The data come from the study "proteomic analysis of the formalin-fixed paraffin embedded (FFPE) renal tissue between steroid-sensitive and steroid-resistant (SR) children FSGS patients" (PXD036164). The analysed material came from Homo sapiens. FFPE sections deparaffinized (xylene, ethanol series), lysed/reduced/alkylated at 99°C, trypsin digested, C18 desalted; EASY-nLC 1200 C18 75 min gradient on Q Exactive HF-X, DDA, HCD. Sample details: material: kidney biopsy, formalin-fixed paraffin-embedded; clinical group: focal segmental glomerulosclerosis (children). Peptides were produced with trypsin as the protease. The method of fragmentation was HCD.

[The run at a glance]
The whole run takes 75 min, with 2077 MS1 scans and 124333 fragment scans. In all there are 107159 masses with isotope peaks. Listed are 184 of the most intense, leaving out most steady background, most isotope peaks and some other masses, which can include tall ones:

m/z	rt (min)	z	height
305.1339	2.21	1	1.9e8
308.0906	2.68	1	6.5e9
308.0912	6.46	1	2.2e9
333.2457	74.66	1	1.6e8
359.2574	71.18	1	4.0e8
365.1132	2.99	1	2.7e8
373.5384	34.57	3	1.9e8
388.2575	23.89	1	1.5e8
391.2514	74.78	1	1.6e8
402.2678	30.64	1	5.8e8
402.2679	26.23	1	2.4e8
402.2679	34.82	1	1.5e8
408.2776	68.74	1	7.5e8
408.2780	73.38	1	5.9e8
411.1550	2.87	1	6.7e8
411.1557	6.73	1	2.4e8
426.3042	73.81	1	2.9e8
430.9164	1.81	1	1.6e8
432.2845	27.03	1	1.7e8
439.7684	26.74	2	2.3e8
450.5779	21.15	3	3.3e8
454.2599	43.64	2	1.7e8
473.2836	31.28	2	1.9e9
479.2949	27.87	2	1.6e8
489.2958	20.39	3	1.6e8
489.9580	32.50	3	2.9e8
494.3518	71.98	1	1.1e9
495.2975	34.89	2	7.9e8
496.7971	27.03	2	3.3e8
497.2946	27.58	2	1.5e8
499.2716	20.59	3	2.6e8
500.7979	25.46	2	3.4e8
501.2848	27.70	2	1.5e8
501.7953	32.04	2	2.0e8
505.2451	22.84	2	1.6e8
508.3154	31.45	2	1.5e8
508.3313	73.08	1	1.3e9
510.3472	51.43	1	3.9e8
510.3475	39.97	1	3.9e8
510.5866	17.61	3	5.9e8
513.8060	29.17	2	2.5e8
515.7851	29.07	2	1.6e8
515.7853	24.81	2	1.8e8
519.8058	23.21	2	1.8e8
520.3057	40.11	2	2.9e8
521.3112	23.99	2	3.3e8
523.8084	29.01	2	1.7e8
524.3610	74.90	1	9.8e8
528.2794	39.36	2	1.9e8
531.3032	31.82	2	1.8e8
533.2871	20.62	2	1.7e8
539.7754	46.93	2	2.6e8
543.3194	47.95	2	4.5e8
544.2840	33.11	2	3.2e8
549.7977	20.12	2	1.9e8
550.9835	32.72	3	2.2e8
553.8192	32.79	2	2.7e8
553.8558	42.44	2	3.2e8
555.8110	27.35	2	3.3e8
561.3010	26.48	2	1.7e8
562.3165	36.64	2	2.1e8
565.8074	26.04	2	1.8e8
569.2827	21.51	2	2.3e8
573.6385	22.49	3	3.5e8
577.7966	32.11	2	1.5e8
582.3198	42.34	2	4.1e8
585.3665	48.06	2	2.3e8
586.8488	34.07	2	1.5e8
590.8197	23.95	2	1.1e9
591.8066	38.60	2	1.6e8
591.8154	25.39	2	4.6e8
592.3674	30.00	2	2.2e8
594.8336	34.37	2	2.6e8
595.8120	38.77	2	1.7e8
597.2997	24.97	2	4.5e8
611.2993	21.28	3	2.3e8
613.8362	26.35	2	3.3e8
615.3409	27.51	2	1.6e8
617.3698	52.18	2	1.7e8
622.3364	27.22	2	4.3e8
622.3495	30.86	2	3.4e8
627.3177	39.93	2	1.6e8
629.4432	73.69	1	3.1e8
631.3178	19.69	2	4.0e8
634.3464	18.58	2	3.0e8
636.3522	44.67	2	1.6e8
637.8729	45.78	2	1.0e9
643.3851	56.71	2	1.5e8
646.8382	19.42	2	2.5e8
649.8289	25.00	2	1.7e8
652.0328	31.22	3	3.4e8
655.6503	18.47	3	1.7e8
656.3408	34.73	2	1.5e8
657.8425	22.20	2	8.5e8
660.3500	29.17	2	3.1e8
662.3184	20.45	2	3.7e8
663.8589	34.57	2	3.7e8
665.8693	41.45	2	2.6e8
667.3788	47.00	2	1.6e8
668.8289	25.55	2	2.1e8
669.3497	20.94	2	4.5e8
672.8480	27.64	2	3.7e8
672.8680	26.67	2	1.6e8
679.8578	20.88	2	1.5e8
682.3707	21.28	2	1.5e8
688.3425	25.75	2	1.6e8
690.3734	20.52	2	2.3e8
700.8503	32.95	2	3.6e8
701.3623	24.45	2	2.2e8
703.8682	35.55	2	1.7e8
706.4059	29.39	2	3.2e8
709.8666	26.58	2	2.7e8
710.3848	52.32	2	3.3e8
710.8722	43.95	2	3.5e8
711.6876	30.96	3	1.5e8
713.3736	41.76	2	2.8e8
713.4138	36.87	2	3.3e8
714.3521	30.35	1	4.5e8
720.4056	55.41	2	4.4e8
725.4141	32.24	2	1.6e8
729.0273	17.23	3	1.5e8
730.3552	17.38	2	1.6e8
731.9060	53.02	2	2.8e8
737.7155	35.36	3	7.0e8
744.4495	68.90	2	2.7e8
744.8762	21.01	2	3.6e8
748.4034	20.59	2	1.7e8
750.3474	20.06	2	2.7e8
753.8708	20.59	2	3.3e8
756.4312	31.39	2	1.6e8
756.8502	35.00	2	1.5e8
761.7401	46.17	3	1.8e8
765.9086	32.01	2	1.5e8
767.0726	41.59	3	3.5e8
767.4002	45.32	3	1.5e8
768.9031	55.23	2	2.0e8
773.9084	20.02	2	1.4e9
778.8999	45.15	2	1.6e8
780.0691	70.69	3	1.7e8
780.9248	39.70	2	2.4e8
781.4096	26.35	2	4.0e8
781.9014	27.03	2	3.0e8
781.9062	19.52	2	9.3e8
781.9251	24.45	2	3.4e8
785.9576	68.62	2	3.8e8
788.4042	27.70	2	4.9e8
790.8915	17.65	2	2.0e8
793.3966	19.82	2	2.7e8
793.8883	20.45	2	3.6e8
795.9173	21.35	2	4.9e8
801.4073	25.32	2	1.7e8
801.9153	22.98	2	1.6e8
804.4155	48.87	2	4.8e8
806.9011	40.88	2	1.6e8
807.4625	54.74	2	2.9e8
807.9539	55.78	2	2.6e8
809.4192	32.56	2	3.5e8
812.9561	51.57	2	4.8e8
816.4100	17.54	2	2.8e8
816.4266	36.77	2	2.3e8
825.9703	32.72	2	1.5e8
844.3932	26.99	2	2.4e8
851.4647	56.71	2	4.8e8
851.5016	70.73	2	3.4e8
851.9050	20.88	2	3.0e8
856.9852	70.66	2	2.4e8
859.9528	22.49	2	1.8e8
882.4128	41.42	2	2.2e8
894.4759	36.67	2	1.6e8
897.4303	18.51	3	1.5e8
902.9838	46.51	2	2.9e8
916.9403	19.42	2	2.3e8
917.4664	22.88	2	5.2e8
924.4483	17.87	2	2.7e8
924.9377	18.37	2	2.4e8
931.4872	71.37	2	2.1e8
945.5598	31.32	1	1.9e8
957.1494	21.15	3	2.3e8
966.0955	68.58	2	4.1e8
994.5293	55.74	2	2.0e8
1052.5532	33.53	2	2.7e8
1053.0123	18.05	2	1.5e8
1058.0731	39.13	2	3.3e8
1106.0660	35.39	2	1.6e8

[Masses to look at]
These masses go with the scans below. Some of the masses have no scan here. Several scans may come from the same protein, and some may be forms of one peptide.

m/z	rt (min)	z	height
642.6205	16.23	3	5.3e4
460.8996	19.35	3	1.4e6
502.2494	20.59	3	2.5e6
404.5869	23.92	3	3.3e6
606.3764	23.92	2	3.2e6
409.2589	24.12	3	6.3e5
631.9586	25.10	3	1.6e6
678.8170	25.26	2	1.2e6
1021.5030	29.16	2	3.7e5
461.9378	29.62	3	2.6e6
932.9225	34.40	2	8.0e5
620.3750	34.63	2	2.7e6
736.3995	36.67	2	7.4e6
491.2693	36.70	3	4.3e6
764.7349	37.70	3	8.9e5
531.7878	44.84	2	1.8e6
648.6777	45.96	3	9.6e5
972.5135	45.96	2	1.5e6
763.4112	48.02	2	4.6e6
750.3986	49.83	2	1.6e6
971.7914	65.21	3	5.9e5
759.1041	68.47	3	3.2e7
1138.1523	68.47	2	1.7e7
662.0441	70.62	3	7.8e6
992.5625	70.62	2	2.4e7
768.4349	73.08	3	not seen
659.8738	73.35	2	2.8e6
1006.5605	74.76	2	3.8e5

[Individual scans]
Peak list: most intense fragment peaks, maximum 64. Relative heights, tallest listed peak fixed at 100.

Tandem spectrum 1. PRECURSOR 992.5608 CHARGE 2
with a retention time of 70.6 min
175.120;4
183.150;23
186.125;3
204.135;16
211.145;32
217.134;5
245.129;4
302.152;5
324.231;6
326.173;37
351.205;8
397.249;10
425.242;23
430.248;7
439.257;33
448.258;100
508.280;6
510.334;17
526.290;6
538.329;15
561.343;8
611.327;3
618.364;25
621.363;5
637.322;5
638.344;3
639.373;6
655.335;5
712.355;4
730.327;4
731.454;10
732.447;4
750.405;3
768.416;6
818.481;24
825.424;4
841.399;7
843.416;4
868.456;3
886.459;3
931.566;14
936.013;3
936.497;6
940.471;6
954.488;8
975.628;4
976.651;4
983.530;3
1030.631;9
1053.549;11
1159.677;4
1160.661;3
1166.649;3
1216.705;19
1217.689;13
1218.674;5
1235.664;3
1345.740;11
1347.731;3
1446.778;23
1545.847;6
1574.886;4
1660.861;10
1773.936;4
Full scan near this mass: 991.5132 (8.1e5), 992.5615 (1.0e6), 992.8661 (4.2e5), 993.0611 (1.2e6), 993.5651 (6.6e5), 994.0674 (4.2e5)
Labelled peaks: y2 204.135 | y3 351.205 | y4 448.258 | y5 561.343 | y6 618.364 | y7 731.454 | y8 818.481 | y9 931.566 | y10 1030.631 | y11 1159.677 | y12 1216.705 | y13 1345.740 | y14 1446.778 | y15 1545.847 | y18²⁺ 936.013 | b2 211.145 | b3 324.231 | b4 439.257 | b5 538.329 | b6 639.373 | b7 768.416 | b9 954.488 | b10 1053.549 | b11 1166.649 | y2-H2O 186.125 | y4-H2O 430.248 | b6-H2O 621.363 | b7-H2O 750.405 | b12-H2O 1235.664 | a2 183.150 | a5 510.334 | internal PF-CO 217.134 | internal PF 245.129 | internal PFG 302.152 | internal PID 326.173 | internal PIDV 425.242 | internal PIDVT 526.290 | internal PIDVTE 655.335
Best hit: LPIDVTEGEVISLGLPFGK, 99%
From: Polypyrimidine tract-binding protein 1 (PTBP1, P26599)

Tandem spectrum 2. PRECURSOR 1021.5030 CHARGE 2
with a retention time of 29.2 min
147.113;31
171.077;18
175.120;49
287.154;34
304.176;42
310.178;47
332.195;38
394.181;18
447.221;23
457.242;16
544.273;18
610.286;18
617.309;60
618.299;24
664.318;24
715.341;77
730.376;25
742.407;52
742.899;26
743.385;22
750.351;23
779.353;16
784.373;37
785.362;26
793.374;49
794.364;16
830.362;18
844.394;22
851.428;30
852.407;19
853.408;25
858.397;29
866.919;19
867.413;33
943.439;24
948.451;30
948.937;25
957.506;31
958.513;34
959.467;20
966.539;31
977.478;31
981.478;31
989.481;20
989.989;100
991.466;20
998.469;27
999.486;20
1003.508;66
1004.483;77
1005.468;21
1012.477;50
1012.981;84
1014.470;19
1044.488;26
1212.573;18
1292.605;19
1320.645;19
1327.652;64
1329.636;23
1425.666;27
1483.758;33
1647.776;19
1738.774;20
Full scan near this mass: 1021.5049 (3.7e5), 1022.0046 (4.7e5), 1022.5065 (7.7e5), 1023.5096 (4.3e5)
Labelled peaks: y1 147.113 | y2 310.178 | y3 457.242 | y4 544.273 | y6 715.341 | y7 830.362 | y8 943.439 | y9 1044.488 | y12 1425.666 | y15 1738.774 | b2 304.176 | b5 617.309 | b7 851.428 | b8 998.469 | b11 1327.652 | b11²⁺ 664.318 | b14²⁺ 793.374 | b15²⁺ 866.919 | b16²⁺ 948.451 | b2-NH3 287.154 | b14-H2O²⁺ 784.373 | b15-NH3²⁺ 858.397 | parent-H2O²⁺ 1012.477 | parent-NH3²⁺ 1012.981 | b15²⁺ M+1 867.413
Best hit: FRPSEPHFTLDGNSFYK, 99%
From: Dipeptidyl peptidase 4 (DPP4, P27487)

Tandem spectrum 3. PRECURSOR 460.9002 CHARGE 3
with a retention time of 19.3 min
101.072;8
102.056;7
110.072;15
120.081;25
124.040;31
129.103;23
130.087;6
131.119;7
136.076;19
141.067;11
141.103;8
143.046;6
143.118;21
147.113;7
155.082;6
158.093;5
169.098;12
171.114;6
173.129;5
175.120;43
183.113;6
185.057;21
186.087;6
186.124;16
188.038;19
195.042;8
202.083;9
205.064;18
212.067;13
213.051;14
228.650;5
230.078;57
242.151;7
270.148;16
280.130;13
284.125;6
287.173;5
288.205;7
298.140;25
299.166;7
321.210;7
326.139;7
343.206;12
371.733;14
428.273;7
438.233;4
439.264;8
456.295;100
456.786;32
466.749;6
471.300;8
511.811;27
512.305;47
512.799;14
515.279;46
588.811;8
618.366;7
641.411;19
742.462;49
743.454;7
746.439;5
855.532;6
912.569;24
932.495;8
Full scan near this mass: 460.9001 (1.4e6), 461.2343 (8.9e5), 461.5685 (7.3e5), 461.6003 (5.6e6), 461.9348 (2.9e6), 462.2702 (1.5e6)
Labelled peaks: y1 175.120 | y3 343.206 | y4 471.300 | y5 618.366 | y6 746.439 | y7²⁺ 438.233 | y8 932.495 | y8²⁺ 466.749 | y9²⁺ 515.279 | y10²⁺ 588.811 | b2 205.064 | y1-NH3 158.093 | b2-CH4SO 141.067 | immonium Q 101.072 | immonium E 102.056 | immonium F 120.081
Best hit: GM(ox)FPGEQFKPAR, 99%
From: 1-acyl-sn-glycerol-3-phosphate acyltransferase gamma (AGPAT3, Q9NRZ7)

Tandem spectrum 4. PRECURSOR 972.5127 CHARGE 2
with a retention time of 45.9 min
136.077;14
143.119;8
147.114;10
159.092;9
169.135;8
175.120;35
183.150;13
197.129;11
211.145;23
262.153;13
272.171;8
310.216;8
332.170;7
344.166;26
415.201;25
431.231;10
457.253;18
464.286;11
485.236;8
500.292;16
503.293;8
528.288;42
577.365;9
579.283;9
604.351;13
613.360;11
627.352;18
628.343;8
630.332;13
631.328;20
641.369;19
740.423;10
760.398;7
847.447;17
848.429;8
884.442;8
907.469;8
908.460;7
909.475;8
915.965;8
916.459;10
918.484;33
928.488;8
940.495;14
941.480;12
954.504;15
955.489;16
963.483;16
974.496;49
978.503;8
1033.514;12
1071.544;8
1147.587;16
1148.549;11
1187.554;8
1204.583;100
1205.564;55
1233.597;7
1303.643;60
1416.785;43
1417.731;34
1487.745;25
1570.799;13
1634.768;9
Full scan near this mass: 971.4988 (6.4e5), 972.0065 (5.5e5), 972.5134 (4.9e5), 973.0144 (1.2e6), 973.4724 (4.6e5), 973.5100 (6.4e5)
Labelled peaks: y1 175.120 | y2 262.153 | y4 503.293 | y5 604.351 | y7 847.447 | y8 918.484 | y9 1033.514 | y11 1204.583 | y12 1303.643 | y14 1487.745 | y15 1634.768 | y17²⁺ 915.965 | b2 211.145 | b3 310.216 | b4 457.253 | b5 528.288 | b6 641.369 | b7 740.423 | y11-NH3 1187.554 | y15-CH4SO 1570.799 | b5-CH4SO 464.286 | a2 183.150 | a5 500.292 | parent-H2O²⁺ 963.483 | internal PV-CO 169.135 | internal PV 197.129 | internal PVM(ox) 344.166 | internal PVM(ox)A 415.201 | internal VM(ox)AL 431.231 | internal PVM(ox)ALV 627.352 | immonium W 159.092 | y17²⁺ M+1 916.459
Best hit: IPVM(ox)ALVGNDAGWTQISR, 99%
From: 2-hydroxyacyl-CoA lyase 2 (ILVBL, A1L0T0)

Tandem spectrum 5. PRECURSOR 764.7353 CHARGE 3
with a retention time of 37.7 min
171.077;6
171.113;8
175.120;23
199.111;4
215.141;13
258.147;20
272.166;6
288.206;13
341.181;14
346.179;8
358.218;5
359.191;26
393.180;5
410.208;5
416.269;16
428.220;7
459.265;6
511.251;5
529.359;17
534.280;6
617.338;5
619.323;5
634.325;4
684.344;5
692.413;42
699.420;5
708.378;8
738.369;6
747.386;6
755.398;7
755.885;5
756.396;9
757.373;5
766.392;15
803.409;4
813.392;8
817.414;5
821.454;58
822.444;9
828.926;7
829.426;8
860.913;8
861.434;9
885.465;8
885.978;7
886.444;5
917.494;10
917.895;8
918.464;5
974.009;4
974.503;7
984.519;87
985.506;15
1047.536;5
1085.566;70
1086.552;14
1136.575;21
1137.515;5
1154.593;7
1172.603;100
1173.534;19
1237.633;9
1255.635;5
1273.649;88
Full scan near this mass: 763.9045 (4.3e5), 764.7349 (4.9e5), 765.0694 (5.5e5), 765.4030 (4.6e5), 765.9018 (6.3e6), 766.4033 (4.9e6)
Labelled peaks: y1 175.120 | y6 708.378 | y7²⁺ 428.220 | y12²⁺ 738.369 | y14²⁺ 817.414 | y15²⁺ 860.913 | y17²⁺ 974.009 | y18²⁺ 1047.536 | b2 199.111 | b3 346.179 | b4 459.265 | y15-CH4SO²⁺ 828.926 | a2 171.113 | y15-CH4SO²⁺ M+1 829.426 | y17²⁺ M+1 974.503
Best hit: TPFLLSGTSYK(me)DLM(ox)PHDLAR, 30%; TPFLLSGTSYKD(me)LM(ox)PHDLAR, 5%; something unlisted, 65%
Localization is not certain.
From: Trifunctional enzyme subunit beta, mitochondrial (HADHB, P55084), if the peptide is right

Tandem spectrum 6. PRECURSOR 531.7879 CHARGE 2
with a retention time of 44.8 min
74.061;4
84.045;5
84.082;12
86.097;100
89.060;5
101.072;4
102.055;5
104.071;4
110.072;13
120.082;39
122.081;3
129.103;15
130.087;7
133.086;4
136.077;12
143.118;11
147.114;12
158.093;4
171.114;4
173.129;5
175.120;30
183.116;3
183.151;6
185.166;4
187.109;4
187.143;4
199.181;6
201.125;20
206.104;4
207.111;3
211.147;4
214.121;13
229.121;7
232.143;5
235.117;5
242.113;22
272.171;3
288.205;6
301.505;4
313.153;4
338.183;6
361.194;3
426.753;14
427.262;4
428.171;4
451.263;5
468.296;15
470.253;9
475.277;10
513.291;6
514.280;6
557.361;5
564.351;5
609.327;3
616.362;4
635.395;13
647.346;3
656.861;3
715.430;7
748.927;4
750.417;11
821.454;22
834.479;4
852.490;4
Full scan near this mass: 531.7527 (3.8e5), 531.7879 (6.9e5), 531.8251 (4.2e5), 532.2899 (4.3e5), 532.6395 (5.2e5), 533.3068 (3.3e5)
Labelled peaks: y1 175.120 | y2 338.183 | y3 451.263 | y4 564.351 | y5 635.395 | y6 750.417 | y7 821.454 | b3 242.113 | b4 313.153 | b5 428.171 | y1-NH3 158.093 | a3 214.121 | internal VA-CO 143.118 | internal VA 171.114 | immonium L/I 86.097 | immonium Y 136.077
Best hit: (fo)-GGVADALLYR, 85%; something unlisted, 15%
From: Cytochrome c oxidase subunit 7A2, mitochondrial (COX7A2, P14406)

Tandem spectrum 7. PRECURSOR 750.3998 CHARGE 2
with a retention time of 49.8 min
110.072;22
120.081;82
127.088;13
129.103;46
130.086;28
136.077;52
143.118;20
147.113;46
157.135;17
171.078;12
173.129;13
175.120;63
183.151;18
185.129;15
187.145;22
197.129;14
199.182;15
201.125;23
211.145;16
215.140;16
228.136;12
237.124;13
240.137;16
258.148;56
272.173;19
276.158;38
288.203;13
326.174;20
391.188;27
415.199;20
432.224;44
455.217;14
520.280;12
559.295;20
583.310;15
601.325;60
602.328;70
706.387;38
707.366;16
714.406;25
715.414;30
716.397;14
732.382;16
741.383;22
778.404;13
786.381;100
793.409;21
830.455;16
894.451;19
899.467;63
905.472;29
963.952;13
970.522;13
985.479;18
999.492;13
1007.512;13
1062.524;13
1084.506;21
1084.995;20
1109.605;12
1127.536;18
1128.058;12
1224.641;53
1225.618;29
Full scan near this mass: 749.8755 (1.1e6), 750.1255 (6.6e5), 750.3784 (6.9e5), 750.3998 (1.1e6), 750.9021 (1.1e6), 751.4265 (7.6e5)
Labelled peaks: y1 147.113 | y2 276.158 | y3 391.188 | y5 601.325 | y6 714.406 | b6 786.381 | b7 899.467 | b9 1109.605 | b10 1224.641 | y1-H2O 129.103 | y1-NH3 130.086 | y2-H2O 258.148 | y5-H2O 583.310 | parent-H2O²⁺ 741.383 | internal DIP 326.174 | internal PLED 455.217 | immonium F 120.081
Best hit: (fo)-RFPLEDIPLDEK, 30%; something unlisted, 70%
From: 1-acyl-sn-glycerol-3-phosphate acyltransferase gamma (AGPAT3, Q9NRZ7), if the peptide is right

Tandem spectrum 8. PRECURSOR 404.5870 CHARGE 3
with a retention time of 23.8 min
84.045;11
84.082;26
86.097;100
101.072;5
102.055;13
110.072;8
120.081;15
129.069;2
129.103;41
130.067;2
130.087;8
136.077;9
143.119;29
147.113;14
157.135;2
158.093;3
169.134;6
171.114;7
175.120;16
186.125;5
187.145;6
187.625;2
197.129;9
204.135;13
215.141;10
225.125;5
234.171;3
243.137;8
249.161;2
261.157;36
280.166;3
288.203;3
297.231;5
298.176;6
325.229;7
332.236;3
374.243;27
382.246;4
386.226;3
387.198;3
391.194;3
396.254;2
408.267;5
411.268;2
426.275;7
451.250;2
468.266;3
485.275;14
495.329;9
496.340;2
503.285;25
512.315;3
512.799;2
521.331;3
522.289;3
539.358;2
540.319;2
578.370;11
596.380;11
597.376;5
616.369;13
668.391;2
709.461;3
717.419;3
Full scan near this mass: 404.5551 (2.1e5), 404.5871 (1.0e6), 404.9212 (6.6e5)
Labelled peaks: y1 147.113 | y2 204.135 | y3 261.157 | y4 374.243 | y4²⁺ 187.625 | y5 503.285 | y6 616.369 | y7 717.419 | b2 171.114 | b5 495.329 | b6 596.380 | b7 709.461 | y1-H2O 129.103 | y1-NH3 130.087 | y2-H2O 186.125 | y5-H2O 485.275 | y5-H2O²⁺ 243.137 | y10-H2O²⁺ 512.315 | y10-NH3²⁺ 512.799 | b6-H2O 578.370 | a2 143.119 | internal PV-CO 169.134 | internal TL-CO 187.145 | internal PV 197.129 | internal TL 215.141 | internal PVT-H2O 280.166 | internal PVT 298.176 | internal KPVT 426.275 | immonium E-H2O 84.045 | immonium K-NH3 84.082 | immonium L/I 86.097 | immonium E 102.055
Best hit: GIKPVTLELGGK, 99%
From: 4-trimethylaminobutyraldehyde dehydrogenase (ALDH9A1, P49189)

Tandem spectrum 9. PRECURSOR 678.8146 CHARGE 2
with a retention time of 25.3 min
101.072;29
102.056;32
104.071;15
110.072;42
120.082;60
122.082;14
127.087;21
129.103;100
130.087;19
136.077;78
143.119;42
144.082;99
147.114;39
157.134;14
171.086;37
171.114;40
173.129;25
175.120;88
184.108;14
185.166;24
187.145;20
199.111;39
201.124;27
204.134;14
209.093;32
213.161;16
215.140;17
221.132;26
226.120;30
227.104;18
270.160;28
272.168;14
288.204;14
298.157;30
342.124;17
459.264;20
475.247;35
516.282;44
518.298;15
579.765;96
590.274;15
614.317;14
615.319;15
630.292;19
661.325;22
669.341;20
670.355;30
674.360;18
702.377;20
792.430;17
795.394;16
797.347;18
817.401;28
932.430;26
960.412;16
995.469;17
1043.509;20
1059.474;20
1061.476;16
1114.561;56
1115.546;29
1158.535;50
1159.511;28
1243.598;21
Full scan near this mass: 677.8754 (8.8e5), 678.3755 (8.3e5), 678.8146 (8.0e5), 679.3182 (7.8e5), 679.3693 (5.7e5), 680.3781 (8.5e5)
Labelled peaks: y1 175.120 | y3 475.247 | y4 590.274 | y6 817.401 | y7 932.430 | y8 1061.476 | y9 1158.535 | y9²⁺ 579.765 | y10²⁺ 630.292 | b2 199.111 | a2 171.114 | immonium E 102.056 | immonium H 110.072 | immonium Y 136.077
Best hit: PTPEDNLDHYR, 90%
From: Dipeptidyl peptidase 4 (DPP4, P27487)

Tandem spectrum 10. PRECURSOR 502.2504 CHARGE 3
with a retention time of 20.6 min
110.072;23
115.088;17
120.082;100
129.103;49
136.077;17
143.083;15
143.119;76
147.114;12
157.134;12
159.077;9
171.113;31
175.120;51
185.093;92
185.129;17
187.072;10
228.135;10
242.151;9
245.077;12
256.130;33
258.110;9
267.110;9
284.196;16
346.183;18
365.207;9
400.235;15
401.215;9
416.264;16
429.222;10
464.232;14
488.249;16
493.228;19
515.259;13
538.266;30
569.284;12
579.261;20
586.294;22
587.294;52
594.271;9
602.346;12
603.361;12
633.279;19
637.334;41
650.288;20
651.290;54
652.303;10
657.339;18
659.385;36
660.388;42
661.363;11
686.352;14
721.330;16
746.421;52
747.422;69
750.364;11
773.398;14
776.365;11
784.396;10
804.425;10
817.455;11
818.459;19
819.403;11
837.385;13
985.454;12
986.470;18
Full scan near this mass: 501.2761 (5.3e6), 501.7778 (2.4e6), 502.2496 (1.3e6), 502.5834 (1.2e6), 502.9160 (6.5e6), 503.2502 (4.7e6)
Labelled peaks: y1 175.120 | y4 464.232 | y5 579.261 | y6 650.288 | y7 721.330 | b2 267.110 | b5 538.266 | b6 637.334 | b7 784.396 | y4-CH4SO 400.235 | y5-CH4SO 515.259 | y6-CH4SO 586.294 | y7-CH4SO 657.339 | internal AAD 258.110 | immonium H 110.072 | immonium F 120.082
Best hit: HEVTAVFAADAM(ox)AR, 99%
From: 2-hydroxyacyl-CoA lyase 2 (ILVBL, A1L0T0)
Apparently also in the isolation window: GILAADESVGTM(ox)GNR (3+), giving b2 171.113 | b3 284.196 | y3 346.183 | y5 594.271 | y6 651.290 | y7 750.364

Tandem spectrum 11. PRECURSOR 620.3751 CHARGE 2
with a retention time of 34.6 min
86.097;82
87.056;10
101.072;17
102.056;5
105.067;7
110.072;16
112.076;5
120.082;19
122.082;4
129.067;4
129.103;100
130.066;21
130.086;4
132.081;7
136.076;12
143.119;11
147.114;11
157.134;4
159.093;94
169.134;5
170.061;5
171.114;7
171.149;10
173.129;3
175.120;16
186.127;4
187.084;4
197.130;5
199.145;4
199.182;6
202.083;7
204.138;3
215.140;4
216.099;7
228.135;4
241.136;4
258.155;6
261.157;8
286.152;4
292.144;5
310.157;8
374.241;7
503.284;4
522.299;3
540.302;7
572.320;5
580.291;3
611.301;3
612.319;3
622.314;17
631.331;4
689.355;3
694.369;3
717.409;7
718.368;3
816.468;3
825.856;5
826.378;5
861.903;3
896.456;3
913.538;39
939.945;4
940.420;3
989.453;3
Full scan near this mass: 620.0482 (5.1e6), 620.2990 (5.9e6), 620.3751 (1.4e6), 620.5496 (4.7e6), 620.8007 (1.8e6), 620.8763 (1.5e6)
Relative to scan 8, this peptide measures about 28.00 Da heavier. Recurring here: that scan's b2, y1, y2, y3, y4 and y5.
Labelled peaks: y1 147.114 | y2 204.138 | y3 261.157 | y4 374.241 | y5 503.284 | y9 913.538 | b2 171.114 | y1-H2O 129.103 | y1-NH3 130.086 | a2 143.119 | internal LGG 228.135 | internal PVTLE 540.302 | immonium L/I 86.097 | immonium E 102.056
Best hit: GIK(fo)PVTLELGGK, 65%; (fo)-GIKPVTLELGGK, 10%; something unlisted, 25%
Localization is not certain.
From: 4-trimethylaminobutyraldehyde dehydrogenase (ALDH9A1, P49189), if the peptide is right

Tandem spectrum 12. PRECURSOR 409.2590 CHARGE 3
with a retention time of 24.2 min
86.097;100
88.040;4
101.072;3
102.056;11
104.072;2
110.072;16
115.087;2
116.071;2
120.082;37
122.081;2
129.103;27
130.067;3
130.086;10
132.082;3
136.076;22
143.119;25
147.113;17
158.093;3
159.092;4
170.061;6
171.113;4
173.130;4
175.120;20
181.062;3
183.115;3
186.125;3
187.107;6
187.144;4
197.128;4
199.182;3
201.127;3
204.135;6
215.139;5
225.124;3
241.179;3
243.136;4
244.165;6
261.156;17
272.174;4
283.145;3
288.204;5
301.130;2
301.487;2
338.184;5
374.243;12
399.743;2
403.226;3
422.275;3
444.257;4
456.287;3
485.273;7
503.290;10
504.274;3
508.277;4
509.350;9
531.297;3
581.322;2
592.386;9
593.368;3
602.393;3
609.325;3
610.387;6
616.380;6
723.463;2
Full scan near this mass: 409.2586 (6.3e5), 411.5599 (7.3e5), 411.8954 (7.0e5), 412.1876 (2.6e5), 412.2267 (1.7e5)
Relative to scan 8, the neutral mass is about 14.02 Da heavier. The peaks in common include scan 8's b2, y1, y2, y3, y4 and y5. Shifted by that mass: scan 8's b5 to 509.350, b6 to 610.387, b7 to 723.463.
Labelled peaks: y1 147.113 | y2 204.135 | y3 261.156 | y4 374.243 | y5 503.290 | b2 171.113 | b5 509.350 | b6 610.387 | b7 723.463 | y1-H2O 129.103 | y1-NH3 130.086 | y2-H2O 186.125 | y2-NH3 187.107 | y5-H2O 485.273 | y5-H2O²⁺ 243.136 | y8-H2O²⁺ 399.743 | b4-NH3²⁺ 197.128 | b6-H2O 592.386 | b6-NH3 593.368 | a2 143.119 | internal TL-CO 187.144 | internal TL 215.139 | immonium L/I 86.097 | immonium E 102.056
Best hit: GIK(me)PVTLELGGK, 85%; something unlisted, 15%
From: 4-trimethylaminobutyraldehyde dehydrogenase (ALDH9A1, P49189)

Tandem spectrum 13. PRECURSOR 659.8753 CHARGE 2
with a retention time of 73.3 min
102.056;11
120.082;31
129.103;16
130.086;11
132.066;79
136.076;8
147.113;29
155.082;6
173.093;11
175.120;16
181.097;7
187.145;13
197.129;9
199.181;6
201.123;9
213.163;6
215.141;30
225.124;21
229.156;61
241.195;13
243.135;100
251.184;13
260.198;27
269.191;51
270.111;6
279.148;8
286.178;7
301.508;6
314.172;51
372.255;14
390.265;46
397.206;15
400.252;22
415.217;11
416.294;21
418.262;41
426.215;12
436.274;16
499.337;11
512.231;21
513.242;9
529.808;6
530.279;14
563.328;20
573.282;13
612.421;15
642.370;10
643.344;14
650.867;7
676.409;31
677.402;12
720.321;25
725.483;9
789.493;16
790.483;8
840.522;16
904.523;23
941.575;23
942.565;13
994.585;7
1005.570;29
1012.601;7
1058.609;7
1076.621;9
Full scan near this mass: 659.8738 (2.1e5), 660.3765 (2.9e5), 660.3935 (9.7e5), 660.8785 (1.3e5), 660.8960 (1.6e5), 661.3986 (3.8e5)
Labelled peaks: y1 147.113 | y2 260.198 | y5 563.328 | y6 676.409 | y7 789.493 | y8 904.523 | y9 1005.570 | b2 243.135 | b3 314.172 | b4 415.217 | y1-H2O 129.103 | y1-NH3 130.086 | y8-CH4SO 840.522 | y9-CH4SO 941.575 | b2-H2O 225.124 | b4-H2O 397.206 | a1 102.056 | a2 215.141 | a3 286.178 | parent-H2O²⁺ 650.867 | internal AT-H2O 155.082 | internal AT 173.093 | internal VL 213.163
Best hit: (fo)-TLATDILM(ox)GVLK, 85%; something unlisted, 15%
From: ATP-dependent RNA helicase DHX15 (DHX15, O43143)

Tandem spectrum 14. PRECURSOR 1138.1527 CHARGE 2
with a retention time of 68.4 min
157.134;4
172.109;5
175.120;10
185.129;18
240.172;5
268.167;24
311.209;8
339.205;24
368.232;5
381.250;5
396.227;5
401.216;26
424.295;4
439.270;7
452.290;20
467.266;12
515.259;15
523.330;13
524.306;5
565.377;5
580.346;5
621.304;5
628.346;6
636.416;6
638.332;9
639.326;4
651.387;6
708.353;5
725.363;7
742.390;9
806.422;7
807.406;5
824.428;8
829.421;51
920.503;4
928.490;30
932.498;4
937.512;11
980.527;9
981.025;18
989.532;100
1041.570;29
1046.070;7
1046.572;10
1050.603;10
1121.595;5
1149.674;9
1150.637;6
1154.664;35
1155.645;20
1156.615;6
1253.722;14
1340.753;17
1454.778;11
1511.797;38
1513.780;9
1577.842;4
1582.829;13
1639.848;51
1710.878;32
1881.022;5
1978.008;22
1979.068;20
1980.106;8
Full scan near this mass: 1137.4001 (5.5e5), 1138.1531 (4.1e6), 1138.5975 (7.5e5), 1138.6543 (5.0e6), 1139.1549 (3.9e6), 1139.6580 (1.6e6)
Labelled peaks: y1 175.120 | y3 401.216 | y4 515.259 | y5 628.346 | y6 742.390 | y7 829.421 | y8 928.490 | y9 1041.570 | y10 1154.664 | y11 1253.722 | y12 1340.753 | y13 1454.778 | y14 1511.797 | y15 1582.829 | y16 1639.848 | y19 1881.022 | y20²⁺ 989.532 | y21²⁺ 1046.070 | b2 185.129 | b5 452.290 | b6 565.377 | b7 636.416 | y6-NH3 725.363 | y19-NH3²⁺ 932.498 | y20-H2O²⁺ 980.527 | y20-NH3²⁺ 981.025 | a2 157.134 | a5 424.295 | internal IPG 268.167 | internal AIPG 339.205 | internal IPGL 381.250 | internal PGLAG 396.227 | internal PGLAGA 467.266 | y21²⁺ M+1 1046.572
Best hit: IAIPGLAGAGNSVLLVSNLNPER, 99%
From: Polypyrimidine tract-binding protein 1 (PTBP1, P26599)

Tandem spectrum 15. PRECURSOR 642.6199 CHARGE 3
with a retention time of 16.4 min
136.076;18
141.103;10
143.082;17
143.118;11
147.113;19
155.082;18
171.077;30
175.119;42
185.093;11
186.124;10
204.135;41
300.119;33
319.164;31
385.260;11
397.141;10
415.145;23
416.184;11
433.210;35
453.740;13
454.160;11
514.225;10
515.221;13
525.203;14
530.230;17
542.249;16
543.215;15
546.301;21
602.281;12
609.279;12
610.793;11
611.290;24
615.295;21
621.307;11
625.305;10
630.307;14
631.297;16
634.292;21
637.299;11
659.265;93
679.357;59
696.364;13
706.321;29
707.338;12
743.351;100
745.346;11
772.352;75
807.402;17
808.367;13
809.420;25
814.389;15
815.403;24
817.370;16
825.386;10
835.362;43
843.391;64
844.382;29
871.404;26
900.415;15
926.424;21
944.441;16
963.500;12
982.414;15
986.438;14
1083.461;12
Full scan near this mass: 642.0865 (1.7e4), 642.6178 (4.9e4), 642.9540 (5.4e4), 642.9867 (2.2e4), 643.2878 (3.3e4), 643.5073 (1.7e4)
Labelled peaks: y1 147.113 | y2 204.135 | y3 319.164 | y4 433.210 | y5 546.301 | y6 706.321 | y7 835.362 | y8 982.414 | y9 1083.461 | y11²⁺ 634.292 | b4 530.230 | b5 659.265 | b6 772.352 | b7 843.391 | b8 944.441 | y2-H2O 186.124 | y4-NH3 416.184 | y7-H2O 817.370 | b7-H2O 825.386 | b8-H2O 926.424
Best hit: EREDEIATM(ox)EC(cam)INN(deam)GK, 99%
From: 4-trimethylaminobutyraldehyde dehydrogenase (ALDH9A1, P49189)

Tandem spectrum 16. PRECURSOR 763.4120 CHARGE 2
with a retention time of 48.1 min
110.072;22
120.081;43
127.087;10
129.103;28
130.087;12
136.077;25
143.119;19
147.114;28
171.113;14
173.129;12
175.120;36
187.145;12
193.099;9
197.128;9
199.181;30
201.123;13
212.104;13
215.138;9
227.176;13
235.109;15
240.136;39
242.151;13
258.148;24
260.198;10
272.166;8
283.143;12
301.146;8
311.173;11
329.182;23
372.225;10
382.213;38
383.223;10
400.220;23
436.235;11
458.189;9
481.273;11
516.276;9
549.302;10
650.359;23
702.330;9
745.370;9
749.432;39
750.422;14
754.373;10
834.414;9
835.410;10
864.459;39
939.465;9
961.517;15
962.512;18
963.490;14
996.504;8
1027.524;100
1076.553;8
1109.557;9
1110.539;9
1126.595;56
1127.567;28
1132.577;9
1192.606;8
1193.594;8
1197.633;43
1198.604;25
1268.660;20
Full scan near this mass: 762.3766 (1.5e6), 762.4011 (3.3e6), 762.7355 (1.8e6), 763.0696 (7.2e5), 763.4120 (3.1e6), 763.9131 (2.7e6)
Labelled peaks: y1 175.120 | y3 436.235 | y5 650.359 | y6 749.432 | y7 864.459 | y8 1027.524 | y9 1126.595 | y10 1197.633 | y11 1268.660 | b3 258.148 | b4 329.182 | b5 400.220 | y9-NH3 1109.557 | b3-H2O 240.136 | b4-H2O 311.173 | b5-H2O 382.213 | b6-H2O 481.273 | a5 372.225 | internal VA-CO 143.119 | internal VA 171.113 | internal TV-CO 173.129 | internal TL-CO 187.145 | internal TL-H2O 197.128 | internal TV 201.123 | internal TL 215.138 | internal VAA 242.151 | immonium F 120.081 | immonium Y 136.077
Best hit: GTVAAVYDVTLNFR, 99%
From: 1-acyl-sn-glycerol-3-phosphate acyltransferase gamma (AGPAT3, Q9NRZ7)

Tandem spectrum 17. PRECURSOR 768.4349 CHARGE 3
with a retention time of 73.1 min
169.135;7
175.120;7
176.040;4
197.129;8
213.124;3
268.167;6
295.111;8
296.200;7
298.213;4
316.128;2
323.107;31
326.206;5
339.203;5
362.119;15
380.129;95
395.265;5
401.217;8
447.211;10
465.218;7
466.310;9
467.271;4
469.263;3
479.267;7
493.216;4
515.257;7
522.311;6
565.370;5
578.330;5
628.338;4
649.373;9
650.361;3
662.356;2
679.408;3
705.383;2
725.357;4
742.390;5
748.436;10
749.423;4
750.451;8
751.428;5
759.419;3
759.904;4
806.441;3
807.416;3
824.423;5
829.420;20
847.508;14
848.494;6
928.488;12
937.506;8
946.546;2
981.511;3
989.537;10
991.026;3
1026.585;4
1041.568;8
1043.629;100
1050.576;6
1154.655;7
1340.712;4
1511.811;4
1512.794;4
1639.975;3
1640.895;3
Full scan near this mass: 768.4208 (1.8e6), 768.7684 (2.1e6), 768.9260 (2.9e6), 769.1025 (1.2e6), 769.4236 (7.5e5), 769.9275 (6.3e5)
Against scan 14, the neutral mass is about 27.99 Da heavier. Shared peaks include scan 14's y5, y6, y7, y8, y9, y10, y14 and y20²⁺. Shifted by that mass: scan 14's b2 to 213.124.
Labelled peaks: y1 175.120 | y3 401.217 | y4 515.257 | y5 628.338 | y6 742.390 | y7 829.420 | y8 928.488 | y9 1041.568 | y10 1154.655 | y14 1511.811 | y20²⁺ 989.537 | b2 213.124 | b3 326.206 | b12 1050.576 | y6-NH3 725.357 | y12-NH3²⁺ 662.356 | a3 298.213 | internal IPG 268.167 | internal AIPG 339.203
Best hit: (fo)-IAIPGLAGAGNSVLLVSNLNPER, 75%; something unlisted, 25%
From: Polypyrimidine tract-binding protein 1 (PTBP1, P26599), if the peptide is right

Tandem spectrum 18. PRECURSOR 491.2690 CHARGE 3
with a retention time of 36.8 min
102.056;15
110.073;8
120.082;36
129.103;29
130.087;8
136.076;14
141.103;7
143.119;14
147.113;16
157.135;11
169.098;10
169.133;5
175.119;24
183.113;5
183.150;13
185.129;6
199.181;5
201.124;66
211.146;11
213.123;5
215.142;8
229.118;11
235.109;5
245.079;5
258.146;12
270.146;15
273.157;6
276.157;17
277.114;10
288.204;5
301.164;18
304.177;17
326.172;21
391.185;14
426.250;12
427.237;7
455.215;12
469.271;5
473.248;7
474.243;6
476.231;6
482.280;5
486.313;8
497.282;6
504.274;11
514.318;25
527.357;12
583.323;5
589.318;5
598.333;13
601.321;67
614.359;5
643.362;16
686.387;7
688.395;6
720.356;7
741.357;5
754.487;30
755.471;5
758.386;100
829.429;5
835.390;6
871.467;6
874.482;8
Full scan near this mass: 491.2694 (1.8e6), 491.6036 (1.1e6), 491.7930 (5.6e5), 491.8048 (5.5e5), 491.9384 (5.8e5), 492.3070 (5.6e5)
Labelled peaks: y1 147.113 | y2 276.157 | y3 391.185 | y4 504.274 | y5 601.321 | y5²⁺ 301.164 | y7 829.429 | b2 304.177 | b4 514.318 | b5 643.362 | b6 758.386 | b7 871.467 | y1-H2O 129.103 | y1-NH3 130.087 | y2-H2O 258.146 | b4-NH3 497.282 | b6-NH3 741.357 | b7-H2O²⁺ 427.237 | internal PL-CO 183.150 | internal DI-CO 201.124 | internal PL 211.146 | internal DI 229.118 | internal ED 245.079 | internal DIP 326.172 | internal PLED 455.215 | immonium E 102.056 | immonium F 120.082
Best hit: RFPLEDIPLDEK, 99%
From: 1-acyl-sn-glycerol-3-phosphate acyltransferase gamma (AGPAT3, Q9NRZ7)

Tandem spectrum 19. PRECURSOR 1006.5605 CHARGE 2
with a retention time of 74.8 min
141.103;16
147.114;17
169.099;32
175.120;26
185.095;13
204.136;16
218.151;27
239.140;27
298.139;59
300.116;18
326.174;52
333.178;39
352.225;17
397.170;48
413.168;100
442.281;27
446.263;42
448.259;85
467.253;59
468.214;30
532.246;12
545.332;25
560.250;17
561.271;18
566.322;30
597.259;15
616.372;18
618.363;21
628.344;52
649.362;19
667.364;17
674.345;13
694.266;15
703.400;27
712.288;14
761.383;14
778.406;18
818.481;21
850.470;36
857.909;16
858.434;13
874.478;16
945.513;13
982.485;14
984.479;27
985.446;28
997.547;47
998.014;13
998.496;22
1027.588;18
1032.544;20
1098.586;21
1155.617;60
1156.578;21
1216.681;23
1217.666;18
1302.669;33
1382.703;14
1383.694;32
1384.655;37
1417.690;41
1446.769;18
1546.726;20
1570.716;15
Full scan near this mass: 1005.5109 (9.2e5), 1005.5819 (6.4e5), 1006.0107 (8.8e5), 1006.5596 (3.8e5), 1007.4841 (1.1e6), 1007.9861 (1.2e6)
Relative to scan 1, the neutral mass is about 28.00 Da heavier. The peaks in common include that scan's y2, y4, y6 and y8. Shifted by that mass: scan 1's b2 to 239.140, b3 to 352.225, b4 to 467.253, b5 to 566.322, b6 to 667.364.
Labelled peaks: y1 147.114 | y2 204.136 | y4 448.259 | y6 618.363 | y8 818.481 | b2 239.140 | b3 352.225 | b4 467.253 | b5 566.322 | b6 667.364 | b9 982.485 | b6-H2O 649.362 | b7-H2O 778.406 | parent-H2O²⁺ 997.547 | internal PID 326.174
Best hit: (fo)-LPIDVTEGEVISLGLPFGK, 90%
From: Polypyrimidine tract-binding protein 1 (PTBP1, P26599)

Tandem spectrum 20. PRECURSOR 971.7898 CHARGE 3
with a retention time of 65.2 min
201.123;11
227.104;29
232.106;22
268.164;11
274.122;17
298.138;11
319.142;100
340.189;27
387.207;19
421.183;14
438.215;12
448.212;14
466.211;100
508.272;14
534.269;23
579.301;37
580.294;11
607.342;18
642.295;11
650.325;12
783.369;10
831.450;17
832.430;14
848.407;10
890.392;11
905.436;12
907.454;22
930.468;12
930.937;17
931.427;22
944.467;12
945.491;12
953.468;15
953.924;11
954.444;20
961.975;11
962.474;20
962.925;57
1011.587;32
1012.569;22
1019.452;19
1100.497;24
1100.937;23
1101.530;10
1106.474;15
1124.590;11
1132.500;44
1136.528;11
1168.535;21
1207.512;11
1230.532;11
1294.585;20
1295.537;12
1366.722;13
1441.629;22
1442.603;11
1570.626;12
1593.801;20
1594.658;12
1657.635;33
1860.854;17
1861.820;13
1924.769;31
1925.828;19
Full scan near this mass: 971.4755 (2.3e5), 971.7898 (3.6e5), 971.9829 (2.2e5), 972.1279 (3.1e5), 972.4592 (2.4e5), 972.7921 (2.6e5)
Labelled peaks: y4 448.212 | y6 642.295 | y8 890.392 | y10 1106.474 | y11 1207.512 | y13 1441.629 | y14 1570.626 | y18²⁺ 962.925 | y19²⁺ 1019.452 | y21²⁺ 1132.500 | b2 319.142 | b3 466.211 | b4 579.301 | b5 650.325 | y12-CH4SO 1230.532 | y18-CH4SO 1860.854 | y18-H2O²⁺ 953.924 | a3 438.215 | internal PAV 268.164 | internal PEL 340.189
Best hit: (cam)-FNFLAPELPAVSEFSTSETM(ox)GHSADR, 75%; something unlisted, 25%
From: Trifunctional enzyme subunit beta, mitochondrial (HADHB, P55084), if the peptide is right

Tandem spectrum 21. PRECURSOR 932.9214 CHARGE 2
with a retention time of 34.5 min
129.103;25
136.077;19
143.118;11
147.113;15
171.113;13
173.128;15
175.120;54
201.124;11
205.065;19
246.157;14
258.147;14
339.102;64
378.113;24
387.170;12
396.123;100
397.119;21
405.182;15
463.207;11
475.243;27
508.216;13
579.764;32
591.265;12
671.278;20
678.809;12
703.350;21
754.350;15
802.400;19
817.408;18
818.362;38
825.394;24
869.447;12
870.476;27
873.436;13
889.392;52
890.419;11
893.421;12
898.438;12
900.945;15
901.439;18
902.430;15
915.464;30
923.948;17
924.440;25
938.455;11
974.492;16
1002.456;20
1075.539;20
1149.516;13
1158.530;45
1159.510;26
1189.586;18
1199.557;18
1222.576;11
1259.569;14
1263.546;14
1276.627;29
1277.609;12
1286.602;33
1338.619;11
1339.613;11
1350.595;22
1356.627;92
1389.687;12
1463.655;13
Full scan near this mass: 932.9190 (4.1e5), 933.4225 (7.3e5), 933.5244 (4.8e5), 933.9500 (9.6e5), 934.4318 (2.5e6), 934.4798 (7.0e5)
Compared with scan 9, this peptide measures about 508.21 Da heavier. Shared peaks include that scan's y1, y3, y6, y9 and y9²⁺.
Labelled peaks: y1 175.120 | y3 475.243 | y5 703.350 | y6 817.408 | y9 1158.530 | y9²⁺ 579.764 | y10 1259.569 | y11 1356.627 | y11²⁺ 678.809 | b2 339.102 | b3 396.123 | y11-H2O 1338.619 | y11-NH3 1339.613 | b3-H2O 378.113 | b13-CH4SO 1463.655 | immonium Y 136.077
Best hit: (fo)-YM(ox)GLPTPEDNLDHYR, 90%
From: Dipeptidyl peptidase 4 (DPP4, P27487)

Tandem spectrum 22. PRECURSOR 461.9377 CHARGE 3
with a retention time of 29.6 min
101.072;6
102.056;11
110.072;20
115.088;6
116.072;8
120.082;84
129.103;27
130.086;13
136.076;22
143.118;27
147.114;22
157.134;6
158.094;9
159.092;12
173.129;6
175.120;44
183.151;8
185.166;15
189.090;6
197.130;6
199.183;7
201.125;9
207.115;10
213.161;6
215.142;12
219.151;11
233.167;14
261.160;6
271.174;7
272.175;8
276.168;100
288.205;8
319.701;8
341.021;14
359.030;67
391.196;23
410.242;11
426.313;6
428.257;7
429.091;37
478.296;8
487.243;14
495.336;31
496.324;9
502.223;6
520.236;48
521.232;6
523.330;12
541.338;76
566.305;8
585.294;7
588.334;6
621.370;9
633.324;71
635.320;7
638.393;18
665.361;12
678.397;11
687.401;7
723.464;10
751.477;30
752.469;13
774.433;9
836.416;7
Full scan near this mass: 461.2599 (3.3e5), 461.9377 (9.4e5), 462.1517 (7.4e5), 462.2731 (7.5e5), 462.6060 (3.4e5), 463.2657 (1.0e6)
Labelled peaks: y1 175.120 | y2 276.168 | y3 391.196 | y4 520.236 | y5 633.324 | b4 426.313 | b5 541.338 | b5²⁺ 271.174 | b6 638.393 | b6²⁺ 319.701 | b7 751.477 | y1-NH3 158.094 | y4-H2O 502.223 | b5-H2O 523.330 | b6-NH3 621.370 | immonium E 102.056
Best hit: IK(me)IGDPLLEDTR, 80%; IKIGD(me)PLLEDTR, 5%; something unlisted, 15%
Localization is not certain.
From: 4-trimethylaminobutyraldehyde dehydrogenase (ALDH9A1, P49189)

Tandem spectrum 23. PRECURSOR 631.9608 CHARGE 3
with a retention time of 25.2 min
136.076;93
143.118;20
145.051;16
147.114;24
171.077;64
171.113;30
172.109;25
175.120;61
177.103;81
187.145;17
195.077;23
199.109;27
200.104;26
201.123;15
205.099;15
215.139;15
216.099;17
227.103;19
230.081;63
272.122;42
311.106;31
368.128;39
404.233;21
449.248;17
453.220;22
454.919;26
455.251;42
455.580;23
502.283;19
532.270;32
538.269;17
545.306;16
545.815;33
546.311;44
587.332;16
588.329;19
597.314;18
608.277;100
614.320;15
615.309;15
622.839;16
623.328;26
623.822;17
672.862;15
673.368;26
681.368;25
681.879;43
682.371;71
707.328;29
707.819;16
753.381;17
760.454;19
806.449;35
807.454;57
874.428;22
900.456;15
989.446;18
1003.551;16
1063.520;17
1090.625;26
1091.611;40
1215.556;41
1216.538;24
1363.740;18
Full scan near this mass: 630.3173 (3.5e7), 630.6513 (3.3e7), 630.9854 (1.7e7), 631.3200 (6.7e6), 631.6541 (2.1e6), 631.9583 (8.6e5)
Labelled peaks: y1 175.120 | y3 532.270 | y6 874.428 | y7 989.446 | y9 1215.556 | y9²⁺ 608.277 | y11²⁺ 707.328 | b2 311.106 | b3 368.128 | immonium Y 136.076
Best hit: YM(ox)GLPTPEDNLDH(cam)YR, 70%; something unlisted, 30%
From: Dipeptidyl peptidase 4 (DPP4, P27487), if the peptide is right

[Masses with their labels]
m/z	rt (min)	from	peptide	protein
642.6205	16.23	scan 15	EREDEIATM(ox)EC(cam)INN(deam)GK	ALDH9A1
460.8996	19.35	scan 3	GM(ox)FPGEQFKPAR	AGPAT3
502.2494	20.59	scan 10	HEVTAVFAADAM(ox)AR	ILVBL
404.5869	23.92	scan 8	GIKPVTLELGGK	ALDH9A1
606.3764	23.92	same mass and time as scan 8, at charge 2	GIKPVTLELGGK	ALDH9A1
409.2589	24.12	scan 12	GIK(me)PVTLELGGK	ALDH9A1
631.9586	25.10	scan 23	YM(ox)GLPTPEDNLDH(cam)YR (uncertain)	DPP4, if the peptide is right
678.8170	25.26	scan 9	PTPEDNLDHYR	DPP4
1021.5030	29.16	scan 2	FRPSEPHFTLDGNSFYK	DPP4
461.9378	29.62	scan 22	IK(me)IGDPLLEDTR (site uncertain)	ALDH9A1
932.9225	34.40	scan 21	(fo)-YM(ox)GLPTPEDNLDHYR	DPP4
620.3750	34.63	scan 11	GIK(fo)PVTLELGGK (uncertain)	ALDH9A1, if the peptide is right
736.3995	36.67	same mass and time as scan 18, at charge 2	RFPLEDIPLDEK	AGPAT3
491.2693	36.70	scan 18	RFPLEDIPLDEK	AGPAT3
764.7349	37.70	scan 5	TPFLLSGTSYK(me)DLM(ox)PHDLAR (only a guess)	HADHB, if the peptide is right
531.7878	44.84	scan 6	(fo)-GGVADALLYR	COX7A2
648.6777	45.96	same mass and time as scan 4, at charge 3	IPVM(ox)ALVGNDAGWTQISR	ILVBL
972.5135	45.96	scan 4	IPVM(ox)ALVGNDAGWTQISR	ILVBL
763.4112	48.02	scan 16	GTVAAVYDVTLNFR	AGPAT3
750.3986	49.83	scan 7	(fo)-RFPLEDIPLDEK (only a guess)	AGPAT3, if the peptide is right
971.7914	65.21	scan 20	(cam)-FNFLAPELPAVSEFSTSETM(ox)GHSADR (uncertain)	HADHB, if the peptide is right
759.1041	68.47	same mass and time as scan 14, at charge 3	IAIPGLAGAGNSVLLVSNLNPER	PTBP1
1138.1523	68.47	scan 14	IAIPGLAGAGNSVLLVSNLNPER	PTBP1
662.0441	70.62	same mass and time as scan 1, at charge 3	LPIDVTEGEVISLGLPFGK	PTBP1
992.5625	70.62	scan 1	LPIDVTEGEVISLGLPFGK	PTBP1
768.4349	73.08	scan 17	(fo)-IAIPGLAGAGNSVLLVSNLNPER (uncertain)	PTBP1, if the peptide is right
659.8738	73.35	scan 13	(fo)-TLATDILM(ox)GVLK	DHX15
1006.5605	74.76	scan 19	(fo)-LPIDVTEGEVISLGLPFGK	PTBP1

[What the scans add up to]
- Scans 1, 14 and 19: 2 peptides of Polypyrimidine tract-binding protein 1 (PTBP1, P26599). These scans cover residues 66-84 and 352-374 of its 557 residues. Scan 17 may belong here too.
- Scans 2, 9 and 21: 3 peptides of Dipeptidyl peptidase 4 (DPP4, P27487). These scans cover residues 357-373 and 670-684 of its 766 residues. Scan 23 may belong here too.
- Scans 3, 16 and 18: 3 peptides of 1-acyl-sn-glycerol-3-phosphate acyltransferase gamma (AGPAT3, Q9NRZ7). These scans cover residues 220-233, 257-268 and 292-303 of its 376 residues. Scan 7 may belong here too.
- Scans 4 and 10: 2 peptides of 2-hydroxyacyl-CoA lyase 2 (ILVBL, A1L0T0). These scans cover residues 97-110 and 539-556 of its 632 residues.
- Scans 8, 12, 15 and 22: 3 peptides of 4-trimethylaminobutyraldehyde dehydrogenase (ALDH9A1, P49189). These scans cover residues 86-101, 247-258 and 315-326 of its 494 residues. Scan 11 may belong here too.